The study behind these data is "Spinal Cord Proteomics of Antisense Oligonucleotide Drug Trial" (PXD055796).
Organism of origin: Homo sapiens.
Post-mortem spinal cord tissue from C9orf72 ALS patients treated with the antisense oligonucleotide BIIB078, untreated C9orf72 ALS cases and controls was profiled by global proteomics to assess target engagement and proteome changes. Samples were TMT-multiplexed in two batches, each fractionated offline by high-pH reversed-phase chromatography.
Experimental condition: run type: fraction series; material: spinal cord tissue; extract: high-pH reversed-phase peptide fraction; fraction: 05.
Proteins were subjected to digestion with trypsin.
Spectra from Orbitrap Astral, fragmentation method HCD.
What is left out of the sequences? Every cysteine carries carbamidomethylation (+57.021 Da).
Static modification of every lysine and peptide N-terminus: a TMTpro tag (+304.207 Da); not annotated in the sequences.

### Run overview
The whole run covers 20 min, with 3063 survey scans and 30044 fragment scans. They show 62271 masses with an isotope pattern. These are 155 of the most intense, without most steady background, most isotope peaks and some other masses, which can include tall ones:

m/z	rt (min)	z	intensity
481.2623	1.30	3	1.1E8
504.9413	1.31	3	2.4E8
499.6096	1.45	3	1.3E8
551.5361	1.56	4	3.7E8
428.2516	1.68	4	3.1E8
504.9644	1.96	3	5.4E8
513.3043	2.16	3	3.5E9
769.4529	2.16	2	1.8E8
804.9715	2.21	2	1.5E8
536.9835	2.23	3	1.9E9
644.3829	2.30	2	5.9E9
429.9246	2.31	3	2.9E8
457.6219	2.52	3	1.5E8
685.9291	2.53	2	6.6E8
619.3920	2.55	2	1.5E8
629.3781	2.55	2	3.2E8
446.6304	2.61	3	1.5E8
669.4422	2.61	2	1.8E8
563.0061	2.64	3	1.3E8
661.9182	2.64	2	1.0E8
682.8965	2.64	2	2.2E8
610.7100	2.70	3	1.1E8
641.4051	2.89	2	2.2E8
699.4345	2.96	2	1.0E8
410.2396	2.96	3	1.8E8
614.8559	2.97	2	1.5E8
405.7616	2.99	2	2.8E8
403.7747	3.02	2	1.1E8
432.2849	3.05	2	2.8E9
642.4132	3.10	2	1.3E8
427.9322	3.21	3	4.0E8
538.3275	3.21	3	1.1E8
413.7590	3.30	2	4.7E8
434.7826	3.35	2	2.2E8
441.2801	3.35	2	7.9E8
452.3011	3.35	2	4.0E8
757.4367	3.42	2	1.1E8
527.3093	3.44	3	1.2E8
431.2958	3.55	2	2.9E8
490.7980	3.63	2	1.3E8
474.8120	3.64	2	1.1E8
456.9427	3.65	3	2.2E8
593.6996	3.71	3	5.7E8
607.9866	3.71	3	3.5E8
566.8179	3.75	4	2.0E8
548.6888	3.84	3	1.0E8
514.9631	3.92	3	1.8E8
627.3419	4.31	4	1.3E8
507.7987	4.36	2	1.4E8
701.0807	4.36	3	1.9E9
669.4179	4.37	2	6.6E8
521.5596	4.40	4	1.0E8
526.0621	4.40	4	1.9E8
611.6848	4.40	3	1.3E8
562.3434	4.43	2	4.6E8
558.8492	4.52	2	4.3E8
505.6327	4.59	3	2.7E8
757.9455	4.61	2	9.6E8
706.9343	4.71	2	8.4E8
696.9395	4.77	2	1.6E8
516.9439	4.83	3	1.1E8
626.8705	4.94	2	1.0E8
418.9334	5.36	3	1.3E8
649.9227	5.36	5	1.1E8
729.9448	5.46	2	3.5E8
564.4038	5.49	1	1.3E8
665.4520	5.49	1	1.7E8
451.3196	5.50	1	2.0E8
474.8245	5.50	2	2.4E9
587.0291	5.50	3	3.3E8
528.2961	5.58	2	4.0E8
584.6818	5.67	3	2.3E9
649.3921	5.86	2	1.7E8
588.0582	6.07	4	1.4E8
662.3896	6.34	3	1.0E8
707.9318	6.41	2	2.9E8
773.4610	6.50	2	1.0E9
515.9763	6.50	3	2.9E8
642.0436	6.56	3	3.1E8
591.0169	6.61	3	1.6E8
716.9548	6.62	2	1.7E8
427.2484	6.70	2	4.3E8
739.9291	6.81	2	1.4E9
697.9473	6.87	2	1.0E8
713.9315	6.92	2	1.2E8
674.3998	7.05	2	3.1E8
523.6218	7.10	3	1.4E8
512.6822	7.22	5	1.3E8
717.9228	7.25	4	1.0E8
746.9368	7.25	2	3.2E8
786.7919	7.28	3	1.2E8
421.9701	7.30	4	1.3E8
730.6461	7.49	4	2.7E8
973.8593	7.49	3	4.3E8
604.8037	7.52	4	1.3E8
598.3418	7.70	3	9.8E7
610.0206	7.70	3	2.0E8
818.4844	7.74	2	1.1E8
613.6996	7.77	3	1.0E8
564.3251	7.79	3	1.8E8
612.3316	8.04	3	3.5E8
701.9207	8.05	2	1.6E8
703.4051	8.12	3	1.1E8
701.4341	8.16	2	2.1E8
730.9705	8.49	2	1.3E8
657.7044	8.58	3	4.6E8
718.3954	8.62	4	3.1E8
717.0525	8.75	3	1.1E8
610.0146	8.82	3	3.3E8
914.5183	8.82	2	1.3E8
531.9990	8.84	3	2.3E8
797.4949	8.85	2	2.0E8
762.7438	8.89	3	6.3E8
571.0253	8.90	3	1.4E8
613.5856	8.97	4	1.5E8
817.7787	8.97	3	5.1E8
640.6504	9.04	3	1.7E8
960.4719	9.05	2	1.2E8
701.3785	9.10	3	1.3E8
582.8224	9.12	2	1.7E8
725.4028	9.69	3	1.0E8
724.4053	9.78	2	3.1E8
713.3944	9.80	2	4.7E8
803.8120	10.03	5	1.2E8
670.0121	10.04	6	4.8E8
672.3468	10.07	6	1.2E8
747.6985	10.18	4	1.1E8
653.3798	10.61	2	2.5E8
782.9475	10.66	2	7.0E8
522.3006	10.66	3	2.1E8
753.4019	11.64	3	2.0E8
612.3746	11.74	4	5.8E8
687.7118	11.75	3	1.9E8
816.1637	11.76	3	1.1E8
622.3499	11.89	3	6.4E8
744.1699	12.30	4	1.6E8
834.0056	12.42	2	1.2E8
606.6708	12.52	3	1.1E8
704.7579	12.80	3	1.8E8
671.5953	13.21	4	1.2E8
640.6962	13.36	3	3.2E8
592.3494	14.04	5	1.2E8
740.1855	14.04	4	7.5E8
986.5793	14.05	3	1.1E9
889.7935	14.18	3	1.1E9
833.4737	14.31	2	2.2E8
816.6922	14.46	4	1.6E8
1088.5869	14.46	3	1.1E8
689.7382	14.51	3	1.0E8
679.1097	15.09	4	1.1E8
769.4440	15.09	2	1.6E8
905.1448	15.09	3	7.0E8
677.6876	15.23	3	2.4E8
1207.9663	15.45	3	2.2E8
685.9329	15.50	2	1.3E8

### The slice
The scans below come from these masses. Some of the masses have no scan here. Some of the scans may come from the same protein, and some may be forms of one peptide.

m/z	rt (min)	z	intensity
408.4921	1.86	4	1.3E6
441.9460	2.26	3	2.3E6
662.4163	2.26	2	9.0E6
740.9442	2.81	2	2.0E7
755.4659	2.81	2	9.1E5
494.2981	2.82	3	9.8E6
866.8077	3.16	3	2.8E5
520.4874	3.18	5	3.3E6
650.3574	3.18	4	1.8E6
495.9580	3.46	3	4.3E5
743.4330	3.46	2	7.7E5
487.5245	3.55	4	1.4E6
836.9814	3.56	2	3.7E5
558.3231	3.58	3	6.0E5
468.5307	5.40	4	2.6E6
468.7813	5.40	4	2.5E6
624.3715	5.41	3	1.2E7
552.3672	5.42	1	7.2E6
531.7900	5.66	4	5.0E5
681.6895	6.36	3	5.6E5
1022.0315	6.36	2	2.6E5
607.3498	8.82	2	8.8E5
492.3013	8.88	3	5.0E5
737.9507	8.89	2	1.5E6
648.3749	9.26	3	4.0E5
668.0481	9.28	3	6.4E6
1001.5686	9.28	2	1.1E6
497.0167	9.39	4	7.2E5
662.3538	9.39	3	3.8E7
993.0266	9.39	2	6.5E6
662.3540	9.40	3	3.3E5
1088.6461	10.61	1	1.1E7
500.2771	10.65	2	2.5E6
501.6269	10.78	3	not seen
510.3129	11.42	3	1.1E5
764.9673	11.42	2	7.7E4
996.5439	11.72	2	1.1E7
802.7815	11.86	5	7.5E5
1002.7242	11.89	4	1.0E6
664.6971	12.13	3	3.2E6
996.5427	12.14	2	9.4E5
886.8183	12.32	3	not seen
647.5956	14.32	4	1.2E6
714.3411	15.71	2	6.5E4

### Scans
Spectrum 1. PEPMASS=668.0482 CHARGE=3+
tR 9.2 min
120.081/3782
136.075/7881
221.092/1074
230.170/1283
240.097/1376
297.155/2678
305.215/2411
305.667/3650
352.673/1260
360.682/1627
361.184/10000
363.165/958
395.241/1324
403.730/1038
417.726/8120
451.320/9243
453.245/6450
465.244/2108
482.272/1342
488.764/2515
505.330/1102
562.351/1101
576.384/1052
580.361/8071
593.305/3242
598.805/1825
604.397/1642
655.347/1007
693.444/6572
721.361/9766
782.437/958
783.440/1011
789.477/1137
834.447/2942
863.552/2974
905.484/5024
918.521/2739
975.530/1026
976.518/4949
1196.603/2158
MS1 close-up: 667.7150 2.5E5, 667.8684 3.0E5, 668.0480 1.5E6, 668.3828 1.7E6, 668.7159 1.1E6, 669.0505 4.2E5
Peptide call: CQQLAAYGILEK
P(correct): 99%
Source protein: COP9 signalosome complex subunit 4 (COPS4, Q9BT78)
Marked peaks: 136.075 is Y immonium, 221.092 is int(YG), 305.215 is tag ion, 363.165 is int(AAYG), 451.320 is y_1, 465.244 is b_1, 562.351 is y_2-H2O, 580.361 is y_2, 593.305 is b_2, 693.444 is y_3, 721.361 is b_3, 834.447 is b_4, 863.552 is y_5, 905.484 is b_5, 976.518 is b_6, 1196.603 is b_8

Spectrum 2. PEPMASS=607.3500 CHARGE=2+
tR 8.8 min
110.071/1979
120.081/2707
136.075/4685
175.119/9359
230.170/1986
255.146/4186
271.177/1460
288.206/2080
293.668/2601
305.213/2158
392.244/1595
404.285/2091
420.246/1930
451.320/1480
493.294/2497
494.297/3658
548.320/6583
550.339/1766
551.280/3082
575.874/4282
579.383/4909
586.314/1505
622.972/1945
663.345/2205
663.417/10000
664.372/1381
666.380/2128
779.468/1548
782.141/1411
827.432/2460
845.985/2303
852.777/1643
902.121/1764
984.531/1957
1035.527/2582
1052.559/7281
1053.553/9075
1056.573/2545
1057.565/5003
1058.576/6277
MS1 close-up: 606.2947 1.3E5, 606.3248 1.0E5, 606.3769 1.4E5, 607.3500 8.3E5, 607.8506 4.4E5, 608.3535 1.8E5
Peptide call: MDLYVLR
P(correct): 95%
Source protein: Membrane-associated guanylate kinase, WW and PDZ domain-containing protein 1 (MAGI1, Q96QZ7) (or a close relative)
Marked peaks: 136.075 is Y immonium, 175.119 is y_1, 271.177 is y_2-NH3, 288.206 is y_2, 550.339 is y_4, 551.280 is b_2, 663.417 is y_5, 664.372 is b_3, 827.432 is b_4

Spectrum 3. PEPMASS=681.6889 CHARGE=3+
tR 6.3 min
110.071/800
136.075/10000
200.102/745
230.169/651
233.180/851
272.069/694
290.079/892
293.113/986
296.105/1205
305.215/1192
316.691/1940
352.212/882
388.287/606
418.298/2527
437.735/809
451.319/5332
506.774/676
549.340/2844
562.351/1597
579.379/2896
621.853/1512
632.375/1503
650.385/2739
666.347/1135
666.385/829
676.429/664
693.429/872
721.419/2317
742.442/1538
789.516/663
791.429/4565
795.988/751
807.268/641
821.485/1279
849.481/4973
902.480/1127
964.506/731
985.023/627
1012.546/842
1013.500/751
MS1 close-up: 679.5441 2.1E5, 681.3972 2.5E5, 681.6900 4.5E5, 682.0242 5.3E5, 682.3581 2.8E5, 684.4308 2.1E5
Peptide call: IMTAQYECYQK
P(correct): 99%
Source protein: Calcitonin gene-related peptide type 1 receptor (CALCRL, Q16602)
Marked peaks: 136.075 is Y immonium, 200.102 is int(AQ), 272.069 is int(EC-H2O), 290.079 is int(EC), 293.113 is int(YE), 305.215 is tag ion, 418.298 is b_1, 451.319 is y_1, 549.340 is b_2, 562.351 is y_2-NH3, 579.379 is y_2, 632.375 is b_3-H2O, 650.385 is b_3, 693.429 is a_4, 721.419 is b_4, 742.442 is y_3, 821.485 is a_5, 849.481 is b_5, 902.480 is y_4, 1012.546 is b_6, 1013.500 is y_5-H2O

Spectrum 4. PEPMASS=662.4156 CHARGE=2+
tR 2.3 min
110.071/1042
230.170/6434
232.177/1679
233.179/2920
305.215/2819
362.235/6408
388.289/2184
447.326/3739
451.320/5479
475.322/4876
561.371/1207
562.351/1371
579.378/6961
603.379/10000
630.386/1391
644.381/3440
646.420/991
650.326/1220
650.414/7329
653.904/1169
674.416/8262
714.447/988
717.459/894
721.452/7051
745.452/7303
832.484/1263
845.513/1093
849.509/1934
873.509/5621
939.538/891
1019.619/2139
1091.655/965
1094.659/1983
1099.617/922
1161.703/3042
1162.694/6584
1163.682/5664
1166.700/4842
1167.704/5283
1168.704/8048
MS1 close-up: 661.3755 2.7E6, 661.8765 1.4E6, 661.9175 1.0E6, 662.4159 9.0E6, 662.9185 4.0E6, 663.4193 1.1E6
Peptide call: GLQAAQK
P(correct): 99%
Source protein: Kinesin-like protein KIF21A (KIF21A, Q7Z4S6)
Marked peaks: 305.215 is tag ion, 362.235 is b_1, 447.326 is a_2, 451.320 is y_1, 475.322 is b_2, 561.371 is y_2-H2O, 562.351 is y_2-NH3, 579.378 is y_2, 603.379 is b_3, 646.420 is a_4, 650.414 is y_3, 653.904 is prec-NH3^2, 674.416 is b_4, 717.459 is a_5, 721.452 is y_4, 745.452 is b_5, 832.484 is y_5-NH3, 845.513 is a_6, 849.509 is y_5, 873.509 is b_6

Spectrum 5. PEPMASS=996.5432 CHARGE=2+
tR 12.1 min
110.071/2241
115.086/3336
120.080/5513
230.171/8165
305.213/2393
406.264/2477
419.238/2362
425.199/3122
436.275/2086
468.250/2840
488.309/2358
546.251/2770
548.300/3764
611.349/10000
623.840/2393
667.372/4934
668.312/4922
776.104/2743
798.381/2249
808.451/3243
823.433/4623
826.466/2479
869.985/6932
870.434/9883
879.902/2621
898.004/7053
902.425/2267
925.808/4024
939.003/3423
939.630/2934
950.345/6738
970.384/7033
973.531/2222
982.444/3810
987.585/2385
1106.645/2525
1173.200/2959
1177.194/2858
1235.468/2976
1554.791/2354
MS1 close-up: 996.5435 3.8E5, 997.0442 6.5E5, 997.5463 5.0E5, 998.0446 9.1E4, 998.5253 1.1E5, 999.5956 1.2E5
Peptide call: ENFLFLTPDCK
P(correct): 90%
Source protein: Kininogen-1 (KNG1, P01042)
Marked peaks: 120.080 is F immonium, 305.213 is tag ion, 406.264 is a_1, 548.300 is b_2, 611.349 is y_2, 667.372 is a_3, 808.451 is b_4, 823.433 is y_4

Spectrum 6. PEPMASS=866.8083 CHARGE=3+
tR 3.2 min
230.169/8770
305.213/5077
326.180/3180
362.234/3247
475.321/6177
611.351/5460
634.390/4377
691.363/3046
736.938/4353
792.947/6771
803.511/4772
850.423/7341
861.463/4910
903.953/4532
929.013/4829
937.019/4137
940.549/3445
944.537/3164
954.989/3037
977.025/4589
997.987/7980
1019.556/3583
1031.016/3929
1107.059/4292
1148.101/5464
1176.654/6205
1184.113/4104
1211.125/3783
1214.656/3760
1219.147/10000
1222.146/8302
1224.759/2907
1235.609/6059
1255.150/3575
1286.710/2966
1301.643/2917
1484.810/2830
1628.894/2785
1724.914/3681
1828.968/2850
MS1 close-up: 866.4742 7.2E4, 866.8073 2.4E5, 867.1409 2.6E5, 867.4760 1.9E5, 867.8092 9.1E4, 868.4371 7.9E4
Peptide call: GLSLQHIGRPHSGIDDCK
P(correct): 90%
Source protein: ERI1 exoribonuclease 3 (ERI3, O43414)
Marked peaks: 305.213 is tag ion, 362.234 is b_1, 475.321 is b_2, 611.351 is y_2, 803.511 is b_5, 937.019 is b_15^2, 940.549 is b_6, 1235.609 is y_8

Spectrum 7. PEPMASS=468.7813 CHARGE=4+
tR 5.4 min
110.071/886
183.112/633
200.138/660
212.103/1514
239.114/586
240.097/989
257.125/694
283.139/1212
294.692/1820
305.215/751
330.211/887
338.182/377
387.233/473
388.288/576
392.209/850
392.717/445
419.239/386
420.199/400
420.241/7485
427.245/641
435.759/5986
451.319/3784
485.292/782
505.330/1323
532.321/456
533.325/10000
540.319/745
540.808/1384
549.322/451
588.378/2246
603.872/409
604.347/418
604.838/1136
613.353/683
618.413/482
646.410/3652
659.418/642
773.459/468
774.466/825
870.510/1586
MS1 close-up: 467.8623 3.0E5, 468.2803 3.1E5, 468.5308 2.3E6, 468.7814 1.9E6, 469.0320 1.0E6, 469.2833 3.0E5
Peptide call: DLLQQVPNAHK as its M+1 isotope
P(correct): 99%
Source protein: Kinesin-like protein KIF21A (KIF21A, Q7Z4S6)
Marked peaks: 110.071 is H immonium, 212.103 is int(PN), 257.125 is int(QQ), 283.139 is int(PNA), 294.692 is y_2^2, 305.215 is tag ion, 330.211 is y_3^2, 387.233 is y_4^2, 420.199 is int(PNAH), 420.241 is b_1, 427.245 is y_5-NH3^2, 435.759 is y_5^2, 451.319 is y_1, 485.292 is y_6^2, 505.330 is a_2, 533.325 is b_2, 540.808 is y_7-NH3^2, 549.322 is y_7^2, 588.378 is y_2, 604.838 is y_8-NH3^2, 613.353 is y_8^2, 618.413 is a_3, 646.410 is b_3, 659.418 is y_3, 773.459 is y_4, 774.466 is b_4, 870.510 is y_5

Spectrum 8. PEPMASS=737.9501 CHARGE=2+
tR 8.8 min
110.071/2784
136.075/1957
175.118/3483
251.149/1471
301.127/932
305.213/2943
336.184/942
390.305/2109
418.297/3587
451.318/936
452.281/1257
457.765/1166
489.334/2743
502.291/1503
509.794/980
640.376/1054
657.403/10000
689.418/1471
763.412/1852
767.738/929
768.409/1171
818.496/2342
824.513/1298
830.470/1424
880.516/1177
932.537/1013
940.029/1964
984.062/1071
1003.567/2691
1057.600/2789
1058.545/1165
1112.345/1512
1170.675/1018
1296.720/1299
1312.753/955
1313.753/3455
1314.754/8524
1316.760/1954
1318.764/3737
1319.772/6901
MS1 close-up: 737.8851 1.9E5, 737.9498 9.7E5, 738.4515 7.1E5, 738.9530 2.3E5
Peptide call: IALTDNALIAR
P(correct): 99%
Source protein: Large ribosomal subunit protein uL30 (RPL7, P18124)
Marked peaks: 175.118 is y_1, 305.213 is tag ion, 390.305 is a_1, 418.297 is b_1, 489.334 is b_2, 640.376 is y_6-NH3, 657.403 is y_6, 818.496 is b_5, 932.537 is b_6, 1003.567 is b_7, 1057.600 is y_10

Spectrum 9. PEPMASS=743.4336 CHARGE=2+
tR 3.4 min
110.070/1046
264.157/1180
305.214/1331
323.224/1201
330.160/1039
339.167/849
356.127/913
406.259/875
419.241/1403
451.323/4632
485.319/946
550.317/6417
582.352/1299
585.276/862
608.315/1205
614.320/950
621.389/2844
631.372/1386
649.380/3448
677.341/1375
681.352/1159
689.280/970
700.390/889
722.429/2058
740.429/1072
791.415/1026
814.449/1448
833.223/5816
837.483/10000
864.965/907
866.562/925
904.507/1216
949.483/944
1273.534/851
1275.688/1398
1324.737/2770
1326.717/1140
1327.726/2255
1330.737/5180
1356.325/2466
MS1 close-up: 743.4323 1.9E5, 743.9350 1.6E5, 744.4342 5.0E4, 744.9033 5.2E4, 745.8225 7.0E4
Peptide call: TGSVPTGMK
P(correct): 99%
Source protein: 4-trimethylaminobutyraldehyde dehydrogenase (ALDH9A1, P49189)
Marked peaks: 305.214 is tag ion, 406.259 is b_1, 419.241 is y_5^2, 451.323 is y_1, 550.317 is b_3, 582.352 is y_2, 621.389 is a_4, 631.372 is b_4-H2O, 649.380 is b_4, 722.429 is y_4-H2O, 740.429 is y_4, 837.483 is y_5, 904.507 is b_7

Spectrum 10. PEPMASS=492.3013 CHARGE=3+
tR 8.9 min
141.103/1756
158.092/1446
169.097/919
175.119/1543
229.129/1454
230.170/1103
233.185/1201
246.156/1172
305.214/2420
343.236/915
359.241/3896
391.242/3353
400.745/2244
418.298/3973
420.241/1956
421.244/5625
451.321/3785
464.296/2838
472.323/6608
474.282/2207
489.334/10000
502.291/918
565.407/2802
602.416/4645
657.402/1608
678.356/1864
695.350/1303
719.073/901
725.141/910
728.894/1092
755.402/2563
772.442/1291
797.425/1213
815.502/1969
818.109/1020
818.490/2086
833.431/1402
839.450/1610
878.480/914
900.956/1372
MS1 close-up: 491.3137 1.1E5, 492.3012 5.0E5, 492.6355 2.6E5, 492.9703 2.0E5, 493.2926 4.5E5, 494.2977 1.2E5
The same neutral mass as scan 8, in a different charge state and at about the same time. Shared peaks include that scan's b_1, b_2, b_5, y_1 and y_6.
Peptide call: IALTDNALIAR
P(correct): 99%
Source protein: Large ribosomal subunit protein uL30 (RPL7, P18124)
Marked peaks: 158.092 is y_1-NH3, 175.119 is y_1, 229.129 is y_2-NH3, 246.156 is y_2, 305.214 is tag ion, 359.241 is y_3, 418.298 is b_1, 472.323 is y_4, 489.334 is b_2, 602.416 is b_3, 657.402 is y_6, 755.402 is y_7-NH3, 818.490 is b_5

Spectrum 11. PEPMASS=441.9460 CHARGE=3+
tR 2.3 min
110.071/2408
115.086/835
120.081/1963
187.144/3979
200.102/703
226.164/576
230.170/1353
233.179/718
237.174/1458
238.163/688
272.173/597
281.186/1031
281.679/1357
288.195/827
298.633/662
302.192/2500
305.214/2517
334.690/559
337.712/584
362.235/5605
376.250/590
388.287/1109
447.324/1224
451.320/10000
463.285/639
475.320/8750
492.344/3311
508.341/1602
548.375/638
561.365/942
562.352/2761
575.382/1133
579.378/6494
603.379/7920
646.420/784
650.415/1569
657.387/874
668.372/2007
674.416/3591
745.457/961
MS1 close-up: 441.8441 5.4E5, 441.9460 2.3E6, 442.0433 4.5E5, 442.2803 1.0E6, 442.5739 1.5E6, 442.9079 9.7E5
The same neutral mass as scan 4, in a different charge state and at about the same time. Shared peaks include scan 4's b_1, b_2, b_3, b_4, b_5, y_1, y_2 and y_3.
Peptide call: GLQAAQK
P(correct): 99%
Source protein: Kinesin-like protein KIF21A (KIF21A, Q7Z4S6)
Marked peaks: 200.102 is int(QA), 226.164 is y_1^2, 281.679 is y_2-NH3^2, 305.214 is tag ion, 362.235 is b_1, 447.324 is a_2, 451.320 is y_1, 475.320 is b_2, 561.365 is y_2-H2O, 562.352 is y_2-NH3, 575.382 is a_3, 579.378 is y_2, 603.379 is b_3, 646.420 is a_4, 650.415 is y_3, 657.387 is b_4-NH3, 674.416 is b_4, 745.457 is b_5

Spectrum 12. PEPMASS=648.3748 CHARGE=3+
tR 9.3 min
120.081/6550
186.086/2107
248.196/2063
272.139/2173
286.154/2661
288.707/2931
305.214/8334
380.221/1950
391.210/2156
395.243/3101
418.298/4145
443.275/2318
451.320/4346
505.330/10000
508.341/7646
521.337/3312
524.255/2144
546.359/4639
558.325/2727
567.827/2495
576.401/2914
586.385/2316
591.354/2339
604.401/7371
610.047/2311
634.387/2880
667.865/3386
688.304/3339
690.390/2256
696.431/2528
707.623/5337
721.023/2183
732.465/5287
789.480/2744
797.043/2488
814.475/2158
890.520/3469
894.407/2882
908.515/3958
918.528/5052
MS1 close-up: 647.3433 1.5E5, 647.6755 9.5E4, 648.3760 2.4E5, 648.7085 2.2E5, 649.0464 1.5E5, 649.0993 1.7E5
Peptide call: LSVQGEVST[-18.0106]FTGK
P(correct): 35%
Other candidates: LSVQGEVS[-18.0106]TFTGK, 25%; LSVQGEVSTFT[-18.0106]GK, 25%
Same sequence; the site is what is uncertain.
Source protein: Malectin (MLEC, Q14165)
Marked peaks for the leading candidate: 120.081 is F immonium, 186.086 is int(QG), 305.214 is tag ion, 418.298 is b_1, 451.320 is y_1, 505.330 is b_2, 508.341 is y_2, 576.401 is a_3, 586.385 is b_3-H2O, 604.401 is b_3, 732.465 is b_4, 789.480 is b_5, 908.515 is y_6-H2O, 918.528 is b_6

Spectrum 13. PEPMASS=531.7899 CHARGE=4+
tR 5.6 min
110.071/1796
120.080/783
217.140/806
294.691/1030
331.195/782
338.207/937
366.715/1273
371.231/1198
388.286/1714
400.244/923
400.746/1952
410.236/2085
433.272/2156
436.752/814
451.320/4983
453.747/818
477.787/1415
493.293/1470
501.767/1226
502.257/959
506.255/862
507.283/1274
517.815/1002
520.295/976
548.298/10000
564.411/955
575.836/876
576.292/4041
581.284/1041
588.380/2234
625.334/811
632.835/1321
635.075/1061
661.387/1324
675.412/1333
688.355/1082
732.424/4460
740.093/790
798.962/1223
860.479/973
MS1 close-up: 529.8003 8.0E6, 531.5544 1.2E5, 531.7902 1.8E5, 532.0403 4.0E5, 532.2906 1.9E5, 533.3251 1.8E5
Peptide call: QDLAQLMNSSGSHK
P(correct): 99%
Source protein: COP9 signalosome complex subunit 4 (COPS4, Q9BT78)
Marked peaks: 110.071 is H immonium, 294.691 is y_2^2, 338.207 is y_3^2, 366.715 is y_4^2, 410.236 is y_5^2, 433.272 is b_1, 451.320 is y_1, 453.747 is y_6^2, 501.767 is y_7-H2O^2, 502.257 is y_7-NH3^2, 520.295 is a_2, 548.298 is b_2, 576.292 is y_8^2, 588.380 is y_2, 632.835 is y_9^2, 661.387 is b_3, 675.412 is y_3, 688.355 is y_10-NH3^2, 732.424 is b_4, 860.479 is b_5

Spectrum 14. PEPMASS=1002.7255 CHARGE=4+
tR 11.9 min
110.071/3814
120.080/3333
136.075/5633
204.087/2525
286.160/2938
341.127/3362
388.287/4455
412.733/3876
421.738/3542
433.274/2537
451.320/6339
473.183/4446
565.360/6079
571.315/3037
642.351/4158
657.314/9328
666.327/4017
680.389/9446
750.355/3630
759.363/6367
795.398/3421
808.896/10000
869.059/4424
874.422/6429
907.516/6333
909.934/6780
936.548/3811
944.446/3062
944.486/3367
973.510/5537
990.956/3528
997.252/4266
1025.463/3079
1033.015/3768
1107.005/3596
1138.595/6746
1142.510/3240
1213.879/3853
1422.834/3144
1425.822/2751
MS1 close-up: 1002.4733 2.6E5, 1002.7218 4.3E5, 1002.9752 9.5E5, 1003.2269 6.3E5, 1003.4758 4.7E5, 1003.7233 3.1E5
Peptide call: EHAVTMPCTWVMACAYAPSGCAIACGGLDNK as its M+1 isotope
P(correct): 98%
Source protein: Guanine nucleotide-binding protein subunit beta-5 (GNB5, O14775)
Marked peaks: 110.071 is H immonium, 136.075 is Y immonium, 286.160 is b_2^2, 412.733 is b_5-H2O^2, 421.738 is b_5^2, 451.320 is y_1, 473.183 is int(PSGCA), 565.360 is y_2, 571.315 is b_2, 642.351 is b_3, 657.314 is b_9-H2O^2, 666.327 is b_9^2, 680.389 is y_3, 750.355 is b_10-H2O^2, 759.363 is b_10^2, 808.896 is b_11^2, 874.422 is b_12^2, 907.516 is y_6, 909.934 is b_13^2, 973.510 is b_6, 1025.463 is b_15^2, 1107.005 is b_16^2, 1138.595 is y_8, 1142.510 is b_17^2

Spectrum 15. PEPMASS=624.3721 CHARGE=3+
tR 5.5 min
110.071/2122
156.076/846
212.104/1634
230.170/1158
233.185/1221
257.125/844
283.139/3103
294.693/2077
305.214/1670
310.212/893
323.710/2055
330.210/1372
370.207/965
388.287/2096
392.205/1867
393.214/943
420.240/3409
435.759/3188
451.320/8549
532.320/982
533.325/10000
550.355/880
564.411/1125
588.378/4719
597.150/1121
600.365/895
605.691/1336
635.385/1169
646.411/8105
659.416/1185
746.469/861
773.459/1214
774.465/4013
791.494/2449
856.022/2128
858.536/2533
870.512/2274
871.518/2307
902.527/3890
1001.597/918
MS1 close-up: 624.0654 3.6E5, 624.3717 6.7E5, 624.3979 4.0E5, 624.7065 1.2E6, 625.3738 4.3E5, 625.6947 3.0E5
Peptide call: DLLQQVPNAHK
P(correct): 99%
Source protein: Kinesin-like protein KIF21A (KIF21A, Q7Z4S6)
Marked peaks: 110.071 is H immonium, 212.104 is int(PN), 257.125 is int(QQ), 283.139 is int(PNA), 294.693 is y_2^2, 305.214 is tag ion, 330.210 is y_3^2, 370.207 is int(LQQ), 420.240 is b_1, 435.759 is y_5^2, 451.320 is y_1, 533.325 is b_2, 588.378 is y_2, 646.411 is b_3, 659.416 is y_3, 746.469 is a_4, 773.459 is y_4, 774.465 is b_4, 870.512 is y_5, 871.518 is y_5 M+1, 902.527 is b_5, 1001.597 is b_6

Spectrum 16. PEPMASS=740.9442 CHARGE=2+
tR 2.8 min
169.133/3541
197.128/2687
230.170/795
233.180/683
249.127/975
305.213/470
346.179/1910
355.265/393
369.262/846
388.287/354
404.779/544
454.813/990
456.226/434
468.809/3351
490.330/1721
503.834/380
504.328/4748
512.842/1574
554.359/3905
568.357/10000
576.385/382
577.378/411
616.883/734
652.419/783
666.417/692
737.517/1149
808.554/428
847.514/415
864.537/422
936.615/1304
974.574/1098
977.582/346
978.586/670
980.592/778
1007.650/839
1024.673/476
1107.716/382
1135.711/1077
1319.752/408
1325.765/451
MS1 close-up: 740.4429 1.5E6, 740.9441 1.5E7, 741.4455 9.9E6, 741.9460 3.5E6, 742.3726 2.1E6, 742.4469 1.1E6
Peptide call: KAQAQPVM
P(correct): 99%
Source protein: ATP synthase peripheral stalk subunit b, mitochondrial (ATP5PB, P24539)
Marked peaks: 169.133 is int(PV-CO), 197.128 is int(PV), 249.127 is y_2, 305.213 is tag ion, 346.179 is y_3, 456.226 is y_4-H2O, 504.328 is b_4^2, 568.357 is b_5^2, 616.883 is b_6^2, 666.417 is b_7^2, 737.517 is b_1, 808.554 is b_2, 936.615 is b_3, 1007.650 is b_4, 1107.716 is a_5, 1135.711 is b_5

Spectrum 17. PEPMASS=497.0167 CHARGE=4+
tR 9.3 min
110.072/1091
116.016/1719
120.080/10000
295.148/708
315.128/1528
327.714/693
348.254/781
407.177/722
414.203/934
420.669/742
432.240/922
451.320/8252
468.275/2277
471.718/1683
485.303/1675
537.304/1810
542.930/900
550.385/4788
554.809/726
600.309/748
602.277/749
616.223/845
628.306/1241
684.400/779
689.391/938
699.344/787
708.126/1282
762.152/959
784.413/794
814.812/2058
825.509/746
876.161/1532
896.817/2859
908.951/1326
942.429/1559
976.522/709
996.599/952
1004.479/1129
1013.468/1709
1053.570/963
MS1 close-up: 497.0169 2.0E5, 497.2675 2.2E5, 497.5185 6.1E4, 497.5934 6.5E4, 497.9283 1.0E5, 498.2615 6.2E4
Peptide call: YCAQDAFFQVK
P(correct): 99%
Source protein: Delta(3,5)-Delta(2,4)-dienoyl-CoA isomerase, mitochondrial (ECH1, Q13011)
Marked peaks: 120.080 is F immonium, 315.128 is int(AQD), 451.320 is y_1, 468.275 is b_1, 550.385 is y_2, 600.309 is a_2, 628.306 is b_2, 699.344 is b_3, 825.509 is y_4, 942.429 is b_5, 1013.468 is b_6

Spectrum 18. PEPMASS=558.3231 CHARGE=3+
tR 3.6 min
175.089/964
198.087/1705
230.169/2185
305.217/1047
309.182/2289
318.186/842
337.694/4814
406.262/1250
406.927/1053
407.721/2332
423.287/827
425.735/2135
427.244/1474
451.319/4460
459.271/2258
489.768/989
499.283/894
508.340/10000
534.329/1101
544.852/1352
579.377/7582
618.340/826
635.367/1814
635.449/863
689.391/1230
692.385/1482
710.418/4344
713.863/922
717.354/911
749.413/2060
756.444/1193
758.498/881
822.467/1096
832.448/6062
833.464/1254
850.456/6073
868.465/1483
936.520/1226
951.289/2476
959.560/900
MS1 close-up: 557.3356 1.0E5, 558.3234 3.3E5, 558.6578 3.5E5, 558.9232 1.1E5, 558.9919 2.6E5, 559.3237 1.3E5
Peptide call: TQTGGTIMAGK
P(correct): 99%
Source protein: Histone deacetylase 11 (HDAC11, Q96DB2)
Marked peaks: 406.262 is b_1, 451.319 is y_1, 508.340 is y_2, 579.377 is y_3, 618.340 is b_3-NH3, 635.367 is b_3, 692.385 is b_4, 710.418 is y_4, 749.413 is b_5, 822.467 is a_6, 832.448 is b_6-H2O, 850.456 is b_6

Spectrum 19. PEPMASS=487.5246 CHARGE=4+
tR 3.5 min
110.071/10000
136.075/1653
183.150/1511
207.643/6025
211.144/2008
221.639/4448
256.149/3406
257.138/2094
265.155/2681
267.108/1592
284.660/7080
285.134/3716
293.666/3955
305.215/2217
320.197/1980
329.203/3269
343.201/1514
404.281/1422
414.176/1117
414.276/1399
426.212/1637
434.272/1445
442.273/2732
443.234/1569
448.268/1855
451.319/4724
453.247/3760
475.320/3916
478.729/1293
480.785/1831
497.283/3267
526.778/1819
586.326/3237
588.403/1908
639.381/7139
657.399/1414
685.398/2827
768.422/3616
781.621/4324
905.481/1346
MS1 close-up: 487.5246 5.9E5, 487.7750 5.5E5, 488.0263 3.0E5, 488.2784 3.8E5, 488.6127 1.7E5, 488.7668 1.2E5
Peptide call: HSGVPIFHEGMK
P(correct): 99%
Source protein: Cysteine and histidine-rich domain-containing protein 1 (CHORDC1, Q9UHD1)
Marked peaks: 110.071 is H immonium, 183.150 is int(PI-CO), 211.144 is int(PI), 221.639 is b_1^2, 256.149 is b_2-H2O^2, 257.138 is int(FH-CO), 265.155 is b_2^2, 267.108 is int(HE), 284.660 is b_3-H2O^2, 285.134 is int(FH), 293.666 is b_3^2, 305.215 is tag ion, 320.197 is y_3^2, 343.201 is b_4^2, 414.176 is int(FHE), 414.276 is a_1, 442.273 is b_1, 448.268 is b_6^2, 451.319 is y_1, 453.247 is y_5^2, 526.778 is y_6^2, 586.326 is b_3, 639.381 is y_3, 657.399 is a_4, 685.398 is b_4, 768.422 is y_4, 905.481 is y_5

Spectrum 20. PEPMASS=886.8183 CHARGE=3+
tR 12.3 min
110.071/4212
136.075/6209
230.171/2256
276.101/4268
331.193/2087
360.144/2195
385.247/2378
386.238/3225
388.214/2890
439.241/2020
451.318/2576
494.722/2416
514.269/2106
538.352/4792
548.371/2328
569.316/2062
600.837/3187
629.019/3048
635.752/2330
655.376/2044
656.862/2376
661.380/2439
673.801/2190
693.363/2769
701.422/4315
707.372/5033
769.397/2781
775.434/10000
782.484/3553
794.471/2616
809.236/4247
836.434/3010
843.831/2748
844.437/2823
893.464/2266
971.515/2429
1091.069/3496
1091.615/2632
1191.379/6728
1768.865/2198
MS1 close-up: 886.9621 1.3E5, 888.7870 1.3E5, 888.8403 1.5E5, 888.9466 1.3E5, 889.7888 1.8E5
Peptide call: GADLNLVDSLGYNALHYSK
P(correct): 90%
Source protein: Ankycorbin (RAI14, Q9P0K7)
Marked peaks: 110.071 is H immonium, 136.075 is Y immonium, 451.318 is y_1, 538.352 is y_2, 661.380 is b_4, 701.422 is y_3, 775.434 is b_5, 836.434 is y_12^2

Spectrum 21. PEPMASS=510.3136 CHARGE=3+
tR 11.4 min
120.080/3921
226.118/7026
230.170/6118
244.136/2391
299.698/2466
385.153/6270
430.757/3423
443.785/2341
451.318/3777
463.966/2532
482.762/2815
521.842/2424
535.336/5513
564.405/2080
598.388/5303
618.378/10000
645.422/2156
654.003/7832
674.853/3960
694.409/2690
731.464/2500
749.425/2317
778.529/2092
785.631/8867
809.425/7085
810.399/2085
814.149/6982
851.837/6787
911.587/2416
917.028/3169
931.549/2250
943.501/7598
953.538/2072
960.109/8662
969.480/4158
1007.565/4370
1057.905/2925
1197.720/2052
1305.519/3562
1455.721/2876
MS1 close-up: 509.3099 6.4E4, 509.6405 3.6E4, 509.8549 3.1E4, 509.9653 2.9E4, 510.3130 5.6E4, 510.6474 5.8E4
Peptide call: AELLEAFK
P(correct): 95%
Source protein: BLOC-2 complex member HPS3 (HPS3, Q969F9)
Marked peaks: 120.080 is F immonium, 299.698 is y_2^2, 451.318 is y_1, 598.388 is y_2, 618.378 is b_3, 731.464 is b_4, 931.549 is b_6

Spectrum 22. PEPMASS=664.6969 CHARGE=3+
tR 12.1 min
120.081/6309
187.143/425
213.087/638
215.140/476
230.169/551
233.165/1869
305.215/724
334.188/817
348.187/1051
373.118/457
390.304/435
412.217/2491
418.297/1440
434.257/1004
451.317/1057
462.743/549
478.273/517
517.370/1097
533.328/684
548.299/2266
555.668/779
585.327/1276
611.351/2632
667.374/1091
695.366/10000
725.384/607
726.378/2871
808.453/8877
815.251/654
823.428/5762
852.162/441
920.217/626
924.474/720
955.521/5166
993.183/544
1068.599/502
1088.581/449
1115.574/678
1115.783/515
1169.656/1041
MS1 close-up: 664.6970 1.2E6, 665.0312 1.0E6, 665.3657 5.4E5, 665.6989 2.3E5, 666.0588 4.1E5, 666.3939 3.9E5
Same neutral mass as scan 5, in a different charge state and at about the same time. Recurring here: scan 5's b_2, b_4, y_2 and y_4.
Peptide call: ENFLFLTPDCK
P(correct): 99%
Source protein: Kininogen-1 (KNG1, P01042)
Marked peaks: 120.081 is F immonium, 187.143 is int(LT-CO), 213.087 is int(PD), 215.140 is int(LT), 305.215 is tag ion, 373.118 is int(PDC), 412.217 is y_4^2, 434.257 is b_1, 451.317 is y_1, 462.743 is y_5^2, 548.299 is b_2, 611.351 is y_2, 667.374 is a_3, 695.366 is b_3, 726.378 is y_3, 808.453 is b_4, 823.428 is y_4, 924.474 is y_5, 955.521 is b_5, 1068.599 is b_6, 1169.656 is b_7

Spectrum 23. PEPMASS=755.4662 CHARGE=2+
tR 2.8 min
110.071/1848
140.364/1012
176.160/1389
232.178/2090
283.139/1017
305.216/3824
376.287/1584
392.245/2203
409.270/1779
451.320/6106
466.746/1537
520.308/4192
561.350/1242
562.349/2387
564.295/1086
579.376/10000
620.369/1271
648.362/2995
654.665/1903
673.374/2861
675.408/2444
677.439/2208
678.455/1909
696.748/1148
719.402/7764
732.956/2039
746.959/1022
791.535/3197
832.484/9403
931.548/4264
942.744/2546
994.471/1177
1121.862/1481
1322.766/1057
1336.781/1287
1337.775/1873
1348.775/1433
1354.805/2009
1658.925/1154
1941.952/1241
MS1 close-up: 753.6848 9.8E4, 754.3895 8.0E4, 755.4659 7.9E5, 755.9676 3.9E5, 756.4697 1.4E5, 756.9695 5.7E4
Peptide call: SQQALVQK
P(correct): 99%
Source protein: ATP synthase peripheral stalk subunit b, mitochondrial (ATP5PB, P24539)
Marked peaks: 305.216 is tag ion, 392.245 is b_1, 451.320 is y_1, 520.308 is b_2, 562.349 is y_2-NH3, 579.376 is y_2, 620.369 is a_3, 648.362 is b_3, 678.455 is y_3, 719.402 is b_4, 746.959 is prec-NH3^2, 791.535 is y_4, 832.484 is b_5, 931.548 is b_6

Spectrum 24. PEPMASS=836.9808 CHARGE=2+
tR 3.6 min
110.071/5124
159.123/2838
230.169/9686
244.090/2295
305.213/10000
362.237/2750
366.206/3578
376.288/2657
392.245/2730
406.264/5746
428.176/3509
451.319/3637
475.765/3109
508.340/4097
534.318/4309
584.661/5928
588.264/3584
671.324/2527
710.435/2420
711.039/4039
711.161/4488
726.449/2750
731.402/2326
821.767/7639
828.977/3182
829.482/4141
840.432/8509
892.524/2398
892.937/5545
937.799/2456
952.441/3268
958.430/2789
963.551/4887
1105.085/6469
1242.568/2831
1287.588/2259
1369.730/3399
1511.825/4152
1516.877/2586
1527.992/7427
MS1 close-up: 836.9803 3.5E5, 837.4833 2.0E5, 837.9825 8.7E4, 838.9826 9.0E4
Same neutral mass as scan 18, in a different charge state and at about the same time. Recurring here: scan 18's b_1, y_1 and y_2.
Peptide call: TQTGGTIMAGK
P(correct): 90%
Source protein: Histone deacetylase 11 (HDAC11, Q96DB2)
Marked peaks: 305.213 is tag ion, 406.264 is b_1, 451.319 is y_1, 508.340 is y_2, 534.318 is b_2, 731.402 is b_5-H2O, 963.551 is b_7

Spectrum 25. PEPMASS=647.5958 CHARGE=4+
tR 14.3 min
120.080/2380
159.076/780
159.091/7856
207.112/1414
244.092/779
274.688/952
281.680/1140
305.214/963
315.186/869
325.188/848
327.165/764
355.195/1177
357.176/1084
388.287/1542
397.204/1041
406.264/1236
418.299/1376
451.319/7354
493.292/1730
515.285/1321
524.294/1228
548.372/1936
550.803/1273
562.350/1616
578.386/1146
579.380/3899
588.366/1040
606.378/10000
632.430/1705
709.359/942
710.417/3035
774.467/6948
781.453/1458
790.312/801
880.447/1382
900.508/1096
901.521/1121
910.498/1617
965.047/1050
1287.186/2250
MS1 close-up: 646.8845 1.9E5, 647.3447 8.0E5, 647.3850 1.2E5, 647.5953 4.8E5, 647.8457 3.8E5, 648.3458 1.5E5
Peptide call: TSLPAWSAAMDAGLEAMQK as its M+1 isotope
P(correct): 99%
Source protein: Triokinase/FMN cyclase (TKFC, Q3LXA3)
Marked peaks: 159.076 is int(SA), 159.091 is W immonium, 244.092 is int(DAG), 281.680 is y_2-NH3^2, 305.214 is tag ion, 357.176 is int(DAGL), 406.264 is b_1, 451.319 is y_1, 493.292 is b_2, 562.350 is y_2-NH3, 578.386 is a_3, 579.380 is y_2, 588.366 is b_3-H2O, 606.378 is b_3, 710.417 is y_3, 774.467 is b_5, 781.453 is y_4, 910.498 is y_5

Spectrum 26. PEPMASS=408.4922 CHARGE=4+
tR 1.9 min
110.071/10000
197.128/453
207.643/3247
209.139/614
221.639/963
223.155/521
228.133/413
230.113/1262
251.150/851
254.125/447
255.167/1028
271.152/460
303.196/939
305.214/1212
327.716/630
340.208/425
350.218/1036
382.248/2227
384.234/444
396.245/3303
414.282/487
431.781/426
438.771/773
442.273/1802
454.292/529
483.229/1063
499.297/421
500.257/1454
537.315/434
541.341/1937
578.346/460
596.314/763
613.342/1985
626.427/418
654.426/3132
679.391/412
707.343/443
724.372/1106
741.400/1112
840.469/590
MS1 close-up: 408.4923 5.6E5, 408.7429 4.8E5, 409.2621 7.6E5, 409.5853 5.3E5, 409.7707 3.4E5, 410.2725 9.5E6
Peptide call: HVLHVQLNRPN
P(correct): 99%
Source protein: Delta(3,5)-Delta(2,4)-dienoyl-CoA isomerase, mitochondrial (ECH1, Q13011)
Marked peaks: 110.071 is H immonium, 221.639 is b_1^2, 223.155 is int(LH-CO), 228.133 is int(VQ), 230.113 is y_2, 251.150 is int(LH), 271.152 is int(NR), 305.214 is tag ion, 327.716 is b_3^2, 340.208 is b_6^3, 350.218 is int(VLH), 384.234 is int(LNR), 396.245 is b_4^2, 414.282 is a_1, 442.273 is b_1, 483.229 is y_4-NH3, 500.257 is y_4, 541.341 is b_2, 596.314 is y_5-NH3, 613.342 is y_5, 626.427 is a_3, 654.426 is b_3, 724.372 is y_6-NH3, 741.400 is y_6, 840.469 is y_7

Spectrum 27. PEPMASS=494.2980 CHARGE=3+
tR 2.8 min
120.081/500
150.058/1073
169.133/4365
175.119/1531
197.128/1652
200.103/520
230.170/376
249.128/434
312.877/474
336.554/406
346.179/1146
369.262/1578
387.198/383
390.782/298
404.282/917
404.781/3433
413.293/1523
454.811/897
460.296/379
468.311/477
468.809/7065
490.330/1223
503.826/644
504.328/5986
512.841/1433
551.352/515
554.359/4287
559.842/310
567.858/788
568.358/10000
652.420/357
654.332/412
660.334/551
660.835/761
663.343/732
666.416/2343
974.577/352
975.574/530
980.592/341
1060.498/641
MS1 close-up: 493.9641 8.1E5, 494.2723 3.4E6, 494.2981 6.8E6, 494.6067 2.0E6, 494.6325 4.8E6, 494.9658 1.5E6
The same neutral mass as scan 16, at another charge and at about the same time. The peaks in common include that scan's b_4^2, b_5^2, b_7^2, y_2 and y_3.
Peptide call: KAQAQPVM
P(correct): 99%
Source protein: ATP synthase peripheral stalk subunit b, mitochondrial (ATP5PB, P24539)
Marked peaks: 150.058 is y_1, 169.133 is int(PV-CO), 197.128 is int(PV), 200.103 is int(AQ), 249.128 is y_2, 346.179 is y_3, 369.262 is b_1^2, 404.781 is b_2^2, 460.296 is b_3-NH3^2, 468.809 is b_3^2, 504.328 is b_4^2, 559.842 is b_5-NH3^2, 568.358 is b_5^2, 666.416 is b_7^2

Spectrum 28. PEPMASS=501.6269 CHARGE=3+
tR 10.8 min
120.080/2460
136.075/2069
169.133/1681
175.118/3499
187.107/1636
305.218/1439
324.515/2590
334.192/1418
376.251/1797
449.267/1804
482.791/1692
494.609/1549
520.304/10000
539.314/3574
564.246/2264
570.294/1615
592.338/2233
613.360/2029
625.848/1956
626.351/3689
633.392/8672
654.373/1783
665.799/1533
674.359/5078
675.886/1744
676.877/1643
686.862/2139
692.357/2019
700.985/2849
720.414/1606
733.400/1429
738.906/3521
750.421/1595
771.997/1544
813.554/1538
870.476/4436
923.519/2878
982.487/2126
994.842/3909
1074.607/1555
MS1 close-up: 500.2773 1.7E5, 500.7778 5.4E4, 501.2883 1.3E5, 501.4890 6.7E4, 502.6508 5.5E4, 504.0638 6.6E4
Peptide call: SGALPVAWLER
P(correct): 99%
Source protein: GPI-anchor transamidase component GPAA1 (GPAA1, O43292)
Marked peaks: 175.118 is y_1, 449.267 is b_2, 520.304 is b_3, 633.392 is b_4, 674.359 is y_5, 870.476 is y_7

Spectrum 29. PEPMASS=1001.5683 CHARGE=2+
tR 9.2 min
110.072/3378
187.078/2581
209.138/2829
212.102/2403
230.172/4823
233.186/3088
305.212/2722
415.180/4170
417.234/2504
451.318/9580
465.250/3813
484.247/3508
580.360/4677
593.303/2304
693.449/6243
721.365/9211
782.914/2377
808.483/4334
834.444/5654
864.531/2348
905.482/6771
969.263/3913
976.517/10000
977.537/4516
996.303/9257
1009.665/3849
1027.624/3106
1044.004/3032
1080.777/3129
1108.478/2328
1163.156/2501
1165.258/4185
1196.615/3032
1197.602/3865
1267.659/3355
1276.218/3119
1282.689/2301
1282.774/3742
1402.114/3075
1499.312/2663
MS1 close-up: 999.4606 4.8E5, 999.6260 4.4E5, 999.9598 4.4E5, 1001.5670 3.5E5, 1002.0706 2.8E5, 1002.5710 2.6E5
Same neutral mass as scan 1, at another charge and at about the same time. The peaks in common include scan 1's b_3, b_4, b_5, b_6, b_8, y_1, y_2 and y_3.
Peptide call: CQQLAAYGILEK
P(correct): 99%
Source protein: COP9 signalosome complex subunit 4 (COPS4, Q9BT78)
Marked peaks: 305.212 is tag ion, 451.318 is y_1, 465.250 is b_1, 580.360 is y_2, 593.303 is b_2, 693.449 is y_3, 721.365 is b_3, 834.444 is b_4, 905.482 is b_5, 976.517 is b_6, 1196.615 is b_8

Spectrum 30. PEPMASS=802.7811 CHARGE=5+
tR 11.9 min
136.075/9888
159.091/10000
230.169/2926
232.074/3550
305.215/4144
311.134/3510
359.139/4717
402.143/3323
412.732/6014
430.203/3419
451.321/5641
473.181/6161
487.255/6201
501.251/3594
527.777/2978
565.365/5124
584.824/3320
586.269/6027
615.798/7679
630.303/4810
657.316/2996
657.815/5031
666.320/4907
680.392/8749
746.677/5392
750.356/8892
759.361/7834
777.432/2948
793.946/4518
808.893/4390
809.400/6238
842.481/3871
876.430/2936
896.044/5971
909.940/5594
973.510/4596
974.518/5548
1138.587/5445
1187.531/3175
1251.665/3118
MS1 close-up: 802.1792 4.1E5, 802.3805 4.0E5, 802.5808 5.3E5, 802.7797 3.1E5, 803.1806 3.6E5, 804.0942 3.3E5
Peptide call: EHAVTMPCTWVMACAYAPSGCAIACGGLDNK as its M+3 isotope
P(correct): 90%
Source protein: Guanine nucleotide-binding protein subunit beta-5 (GNB5, O14775)
Marked peaks: 136.075 is Y immonium, 159.091 is W immonium, 232.074 is int(AC), 305.215 is tag ion, 359.139 is int(PCT), 402.143 is int(PSGC), 412.732 is b_5-H2O^2, 451.321 is y_1, 473.181 is int(PSGCA), 487.255 is b_6^2, 565.365 is y_2, 586.269 is int(PSGCAI), 615.798 is b_8^2, 657.316 is b_9-H2O^2, 657.815 is b_9-H2O^2 M+1, 666.320 is b_9^2, 680.392 is y_3, 750.356 is b_10-H2O^2, 759.361 is b_10^2, 808.893 is b_11^2, 809.400 is b_11^2 M+1, 842.481 is b_5, 909.940 is b_13^2, 973.510 is b_6, 974.518 is b_6 M+1, 1138.587 is y_8, 1187.531 is y_20-NH3^2, 1251.665 is y_9

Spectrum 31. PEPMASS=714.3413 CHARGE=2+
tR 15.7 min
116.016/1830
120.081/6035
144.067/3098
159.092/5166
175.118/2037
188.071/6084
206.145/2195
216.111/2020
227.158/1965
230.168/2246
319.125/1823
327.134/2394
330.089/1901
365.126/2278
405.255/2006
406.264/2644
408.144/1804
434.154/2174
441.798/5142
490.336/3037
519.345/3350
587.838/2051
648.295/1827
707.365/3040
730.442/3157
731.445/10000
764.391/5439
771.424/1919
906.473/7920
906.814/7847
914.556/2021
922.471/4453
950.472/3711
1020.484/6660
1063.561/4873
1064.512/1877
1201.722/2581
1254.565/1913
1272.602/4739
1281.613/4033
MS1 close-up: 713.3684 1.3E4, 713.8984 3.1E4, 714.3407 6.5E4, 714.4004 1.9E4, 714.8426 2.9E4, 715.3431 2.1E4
Peptide call: TWDGWLCW
P(correct): 98%
Source protein: Calcitonin gene-related peptide type 1 receptor (CALCRL, Q16602) (or a close relative)
Marked peaks: 159.092 is W immonium, 365.126 is y_2, 406.264 is b_1, 707.365 is b_3, 764.391 is b_4, 922.471 is a_5, 950.472 is b_5, 1063.561 is b_6

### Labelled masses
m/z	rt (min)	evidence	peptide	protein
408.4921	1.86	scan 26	HVLHVQLNRPN	ECH1
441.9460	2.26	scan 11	GLQAAQK	KIF21A
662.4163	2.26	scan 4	GLQAAQK	KIF21A
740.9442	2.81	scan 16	KAQAQPVM	ATP5PB
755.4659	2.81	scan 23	SQQALVQK	ATP5PB
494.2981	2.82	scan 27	KAQAQPVM	ATP5PB
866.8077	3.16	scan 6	GLSLQHIGRPHSGIDDCK	ERI3
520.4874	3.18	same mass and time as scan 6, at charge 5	GLSLQHIGRPHSGIDDCK	ERI3
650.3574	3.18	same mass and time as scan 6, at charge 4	GLSLQHIGRPHSGIDDCK	ERI3
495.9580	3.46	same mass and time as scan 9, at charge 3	TGSVPTGMK	ALDH9A1
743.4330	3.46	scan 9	TGSVPTGMK	ALDH9A1
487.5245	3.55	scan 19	HSGVPIFHEGMK	CHORDC1
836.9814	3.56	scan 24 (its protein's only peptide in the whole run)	TQTGGTIMAGK	HDAC11 (rests on one peptide)
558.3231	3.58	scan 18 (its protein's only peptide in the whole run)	TQTGGTIMAGK	HDAC11 (rests on one peptide)
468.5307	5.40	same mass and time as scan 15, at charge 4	DLLQQVPNAHK	KIF21A
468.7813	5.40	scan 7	DLLQQVPNAHK as its M+1 isotope	KIF21A
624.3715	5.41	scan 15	DLLQQVPNAHK	KIF21A
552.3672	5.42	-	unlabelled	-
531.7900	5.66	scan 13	QDLAQLMNSSGSHK	COPS4
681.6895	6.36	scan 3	IMTAQYECYQK	CALCRL
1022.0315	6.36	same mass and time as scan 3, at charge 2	IMTAQYECYQK	CALCRL
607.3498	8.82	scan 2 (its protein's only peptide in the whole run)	MDLYVLR	MAGI1 (or a close relative) (rests on one peptide)
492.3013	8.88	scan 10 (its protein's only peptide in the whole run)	IALTDNALIAR	RPL7 (rests on one peptide)
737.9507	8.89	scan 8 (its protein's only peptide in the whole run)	IALTDNALIAR	RPL7 (rests on one peptide)
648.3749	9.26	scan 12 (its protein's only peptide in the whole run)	LSVQGEVST[-18.0106]FTGK (site uncertain)	MLEC (rests on one peptide)
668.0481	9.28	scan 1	CQQLAAYGILEK	COPS4
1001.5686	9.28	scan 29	CQQLAAYGILEK	COPS4
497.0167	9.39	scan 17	YCAQDAFFQVK	ECH1
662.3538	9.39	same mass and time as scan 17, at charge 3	YCAQDAFFQVK	ECH1
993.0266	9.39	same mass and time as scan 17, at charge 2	YCAQDAFFQVK	ECH1
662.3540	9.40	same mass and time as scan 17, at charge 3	YCAQDAFFQVK	ECH1
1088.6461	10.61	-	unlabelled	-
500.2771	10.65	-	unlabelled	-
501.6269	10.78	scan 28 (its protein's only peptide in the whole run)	SGALPVAWLER	GPAA1 (rests on one peptide)
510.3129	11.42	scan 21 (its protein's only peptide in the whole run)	AELLEAFK	HPS3 (rests on one peptide)
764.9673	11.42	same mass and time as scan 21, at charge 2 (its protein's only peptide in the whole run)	AELLEAFK	HPS3 (rests on one peptide)
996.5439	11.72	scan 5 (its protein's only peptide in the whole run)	ENFLFLTPDCK	KNG1 (rests on one peptide)
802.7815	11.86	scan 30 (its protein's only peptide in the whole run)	EHAVTMPCTWVMACAYAPSGCAIACGGLDNK as its M+3 isotope	GNB5 (rests on one peptide)
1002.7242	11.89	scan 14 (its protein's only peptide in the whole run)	EHAVTMPCTWVMACAYAPSGCAIACGGLDNK as its M+1 isotope	GNB5 (rests on one peptide)
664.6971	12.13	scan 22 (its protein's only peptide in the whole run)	ENFLFLTPDCK	KNG1 (rests on one peptide)
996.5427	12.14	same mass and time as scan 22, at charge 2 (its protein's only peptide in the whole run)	ENFLFLTPDCK	KNG1 (rests on one peptide)
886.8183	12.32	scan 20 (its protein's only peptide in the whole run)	GADLNLVDSLGYNALHYSK	RAI14 (rests on one peptide)
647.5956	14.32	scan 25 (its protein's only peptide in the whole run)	TSLPAWSAAMDAGLEAMQK as its M+1 isotope	TKFC (rests on one peptide)
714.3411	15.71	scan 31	TWDGWLCW	CALCRL (or a close relative)

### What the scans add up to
- Scans 1, 13 and 29: 2 peptides of COP9 signalosome complex subunit 4 (COPS4, Q9BT78). These scans cover residues 7-20 and 255-266 of its 406 residues.
- Scans 3 and 31: 2 peptides of Calcitonin gene-related peptide type 1 receptor (CALCRL, Q16602). These scans cover residues 41-51 and 68-75 of its 461 residues. 1 of the peptides could also come from a close relative.
- Scans 4, 7, 11 and 15: 2 peptides of Kinesin-like protein KIF21A (KIF21A, Q7Z4S6). These scans cover residues 1052-1058 and 1574-1584 of its 1674 residues.
- Scans 16, 23 and 27: 2 peptides of ATP synthase peripheral stalk subunit b, mitochondrial (ATP5PB, P24539). These scans cover residues 155-162 and 249-256 of its 256 residues.
- Scans 17 and 26: 2 peptides of Delta(3,5)-Delta(2,4)-dienoyl-CoA isomerase, mitochondrial (ECH1, Q13011). These scans cover residues 66-76 and 186-196 of its 328 residues.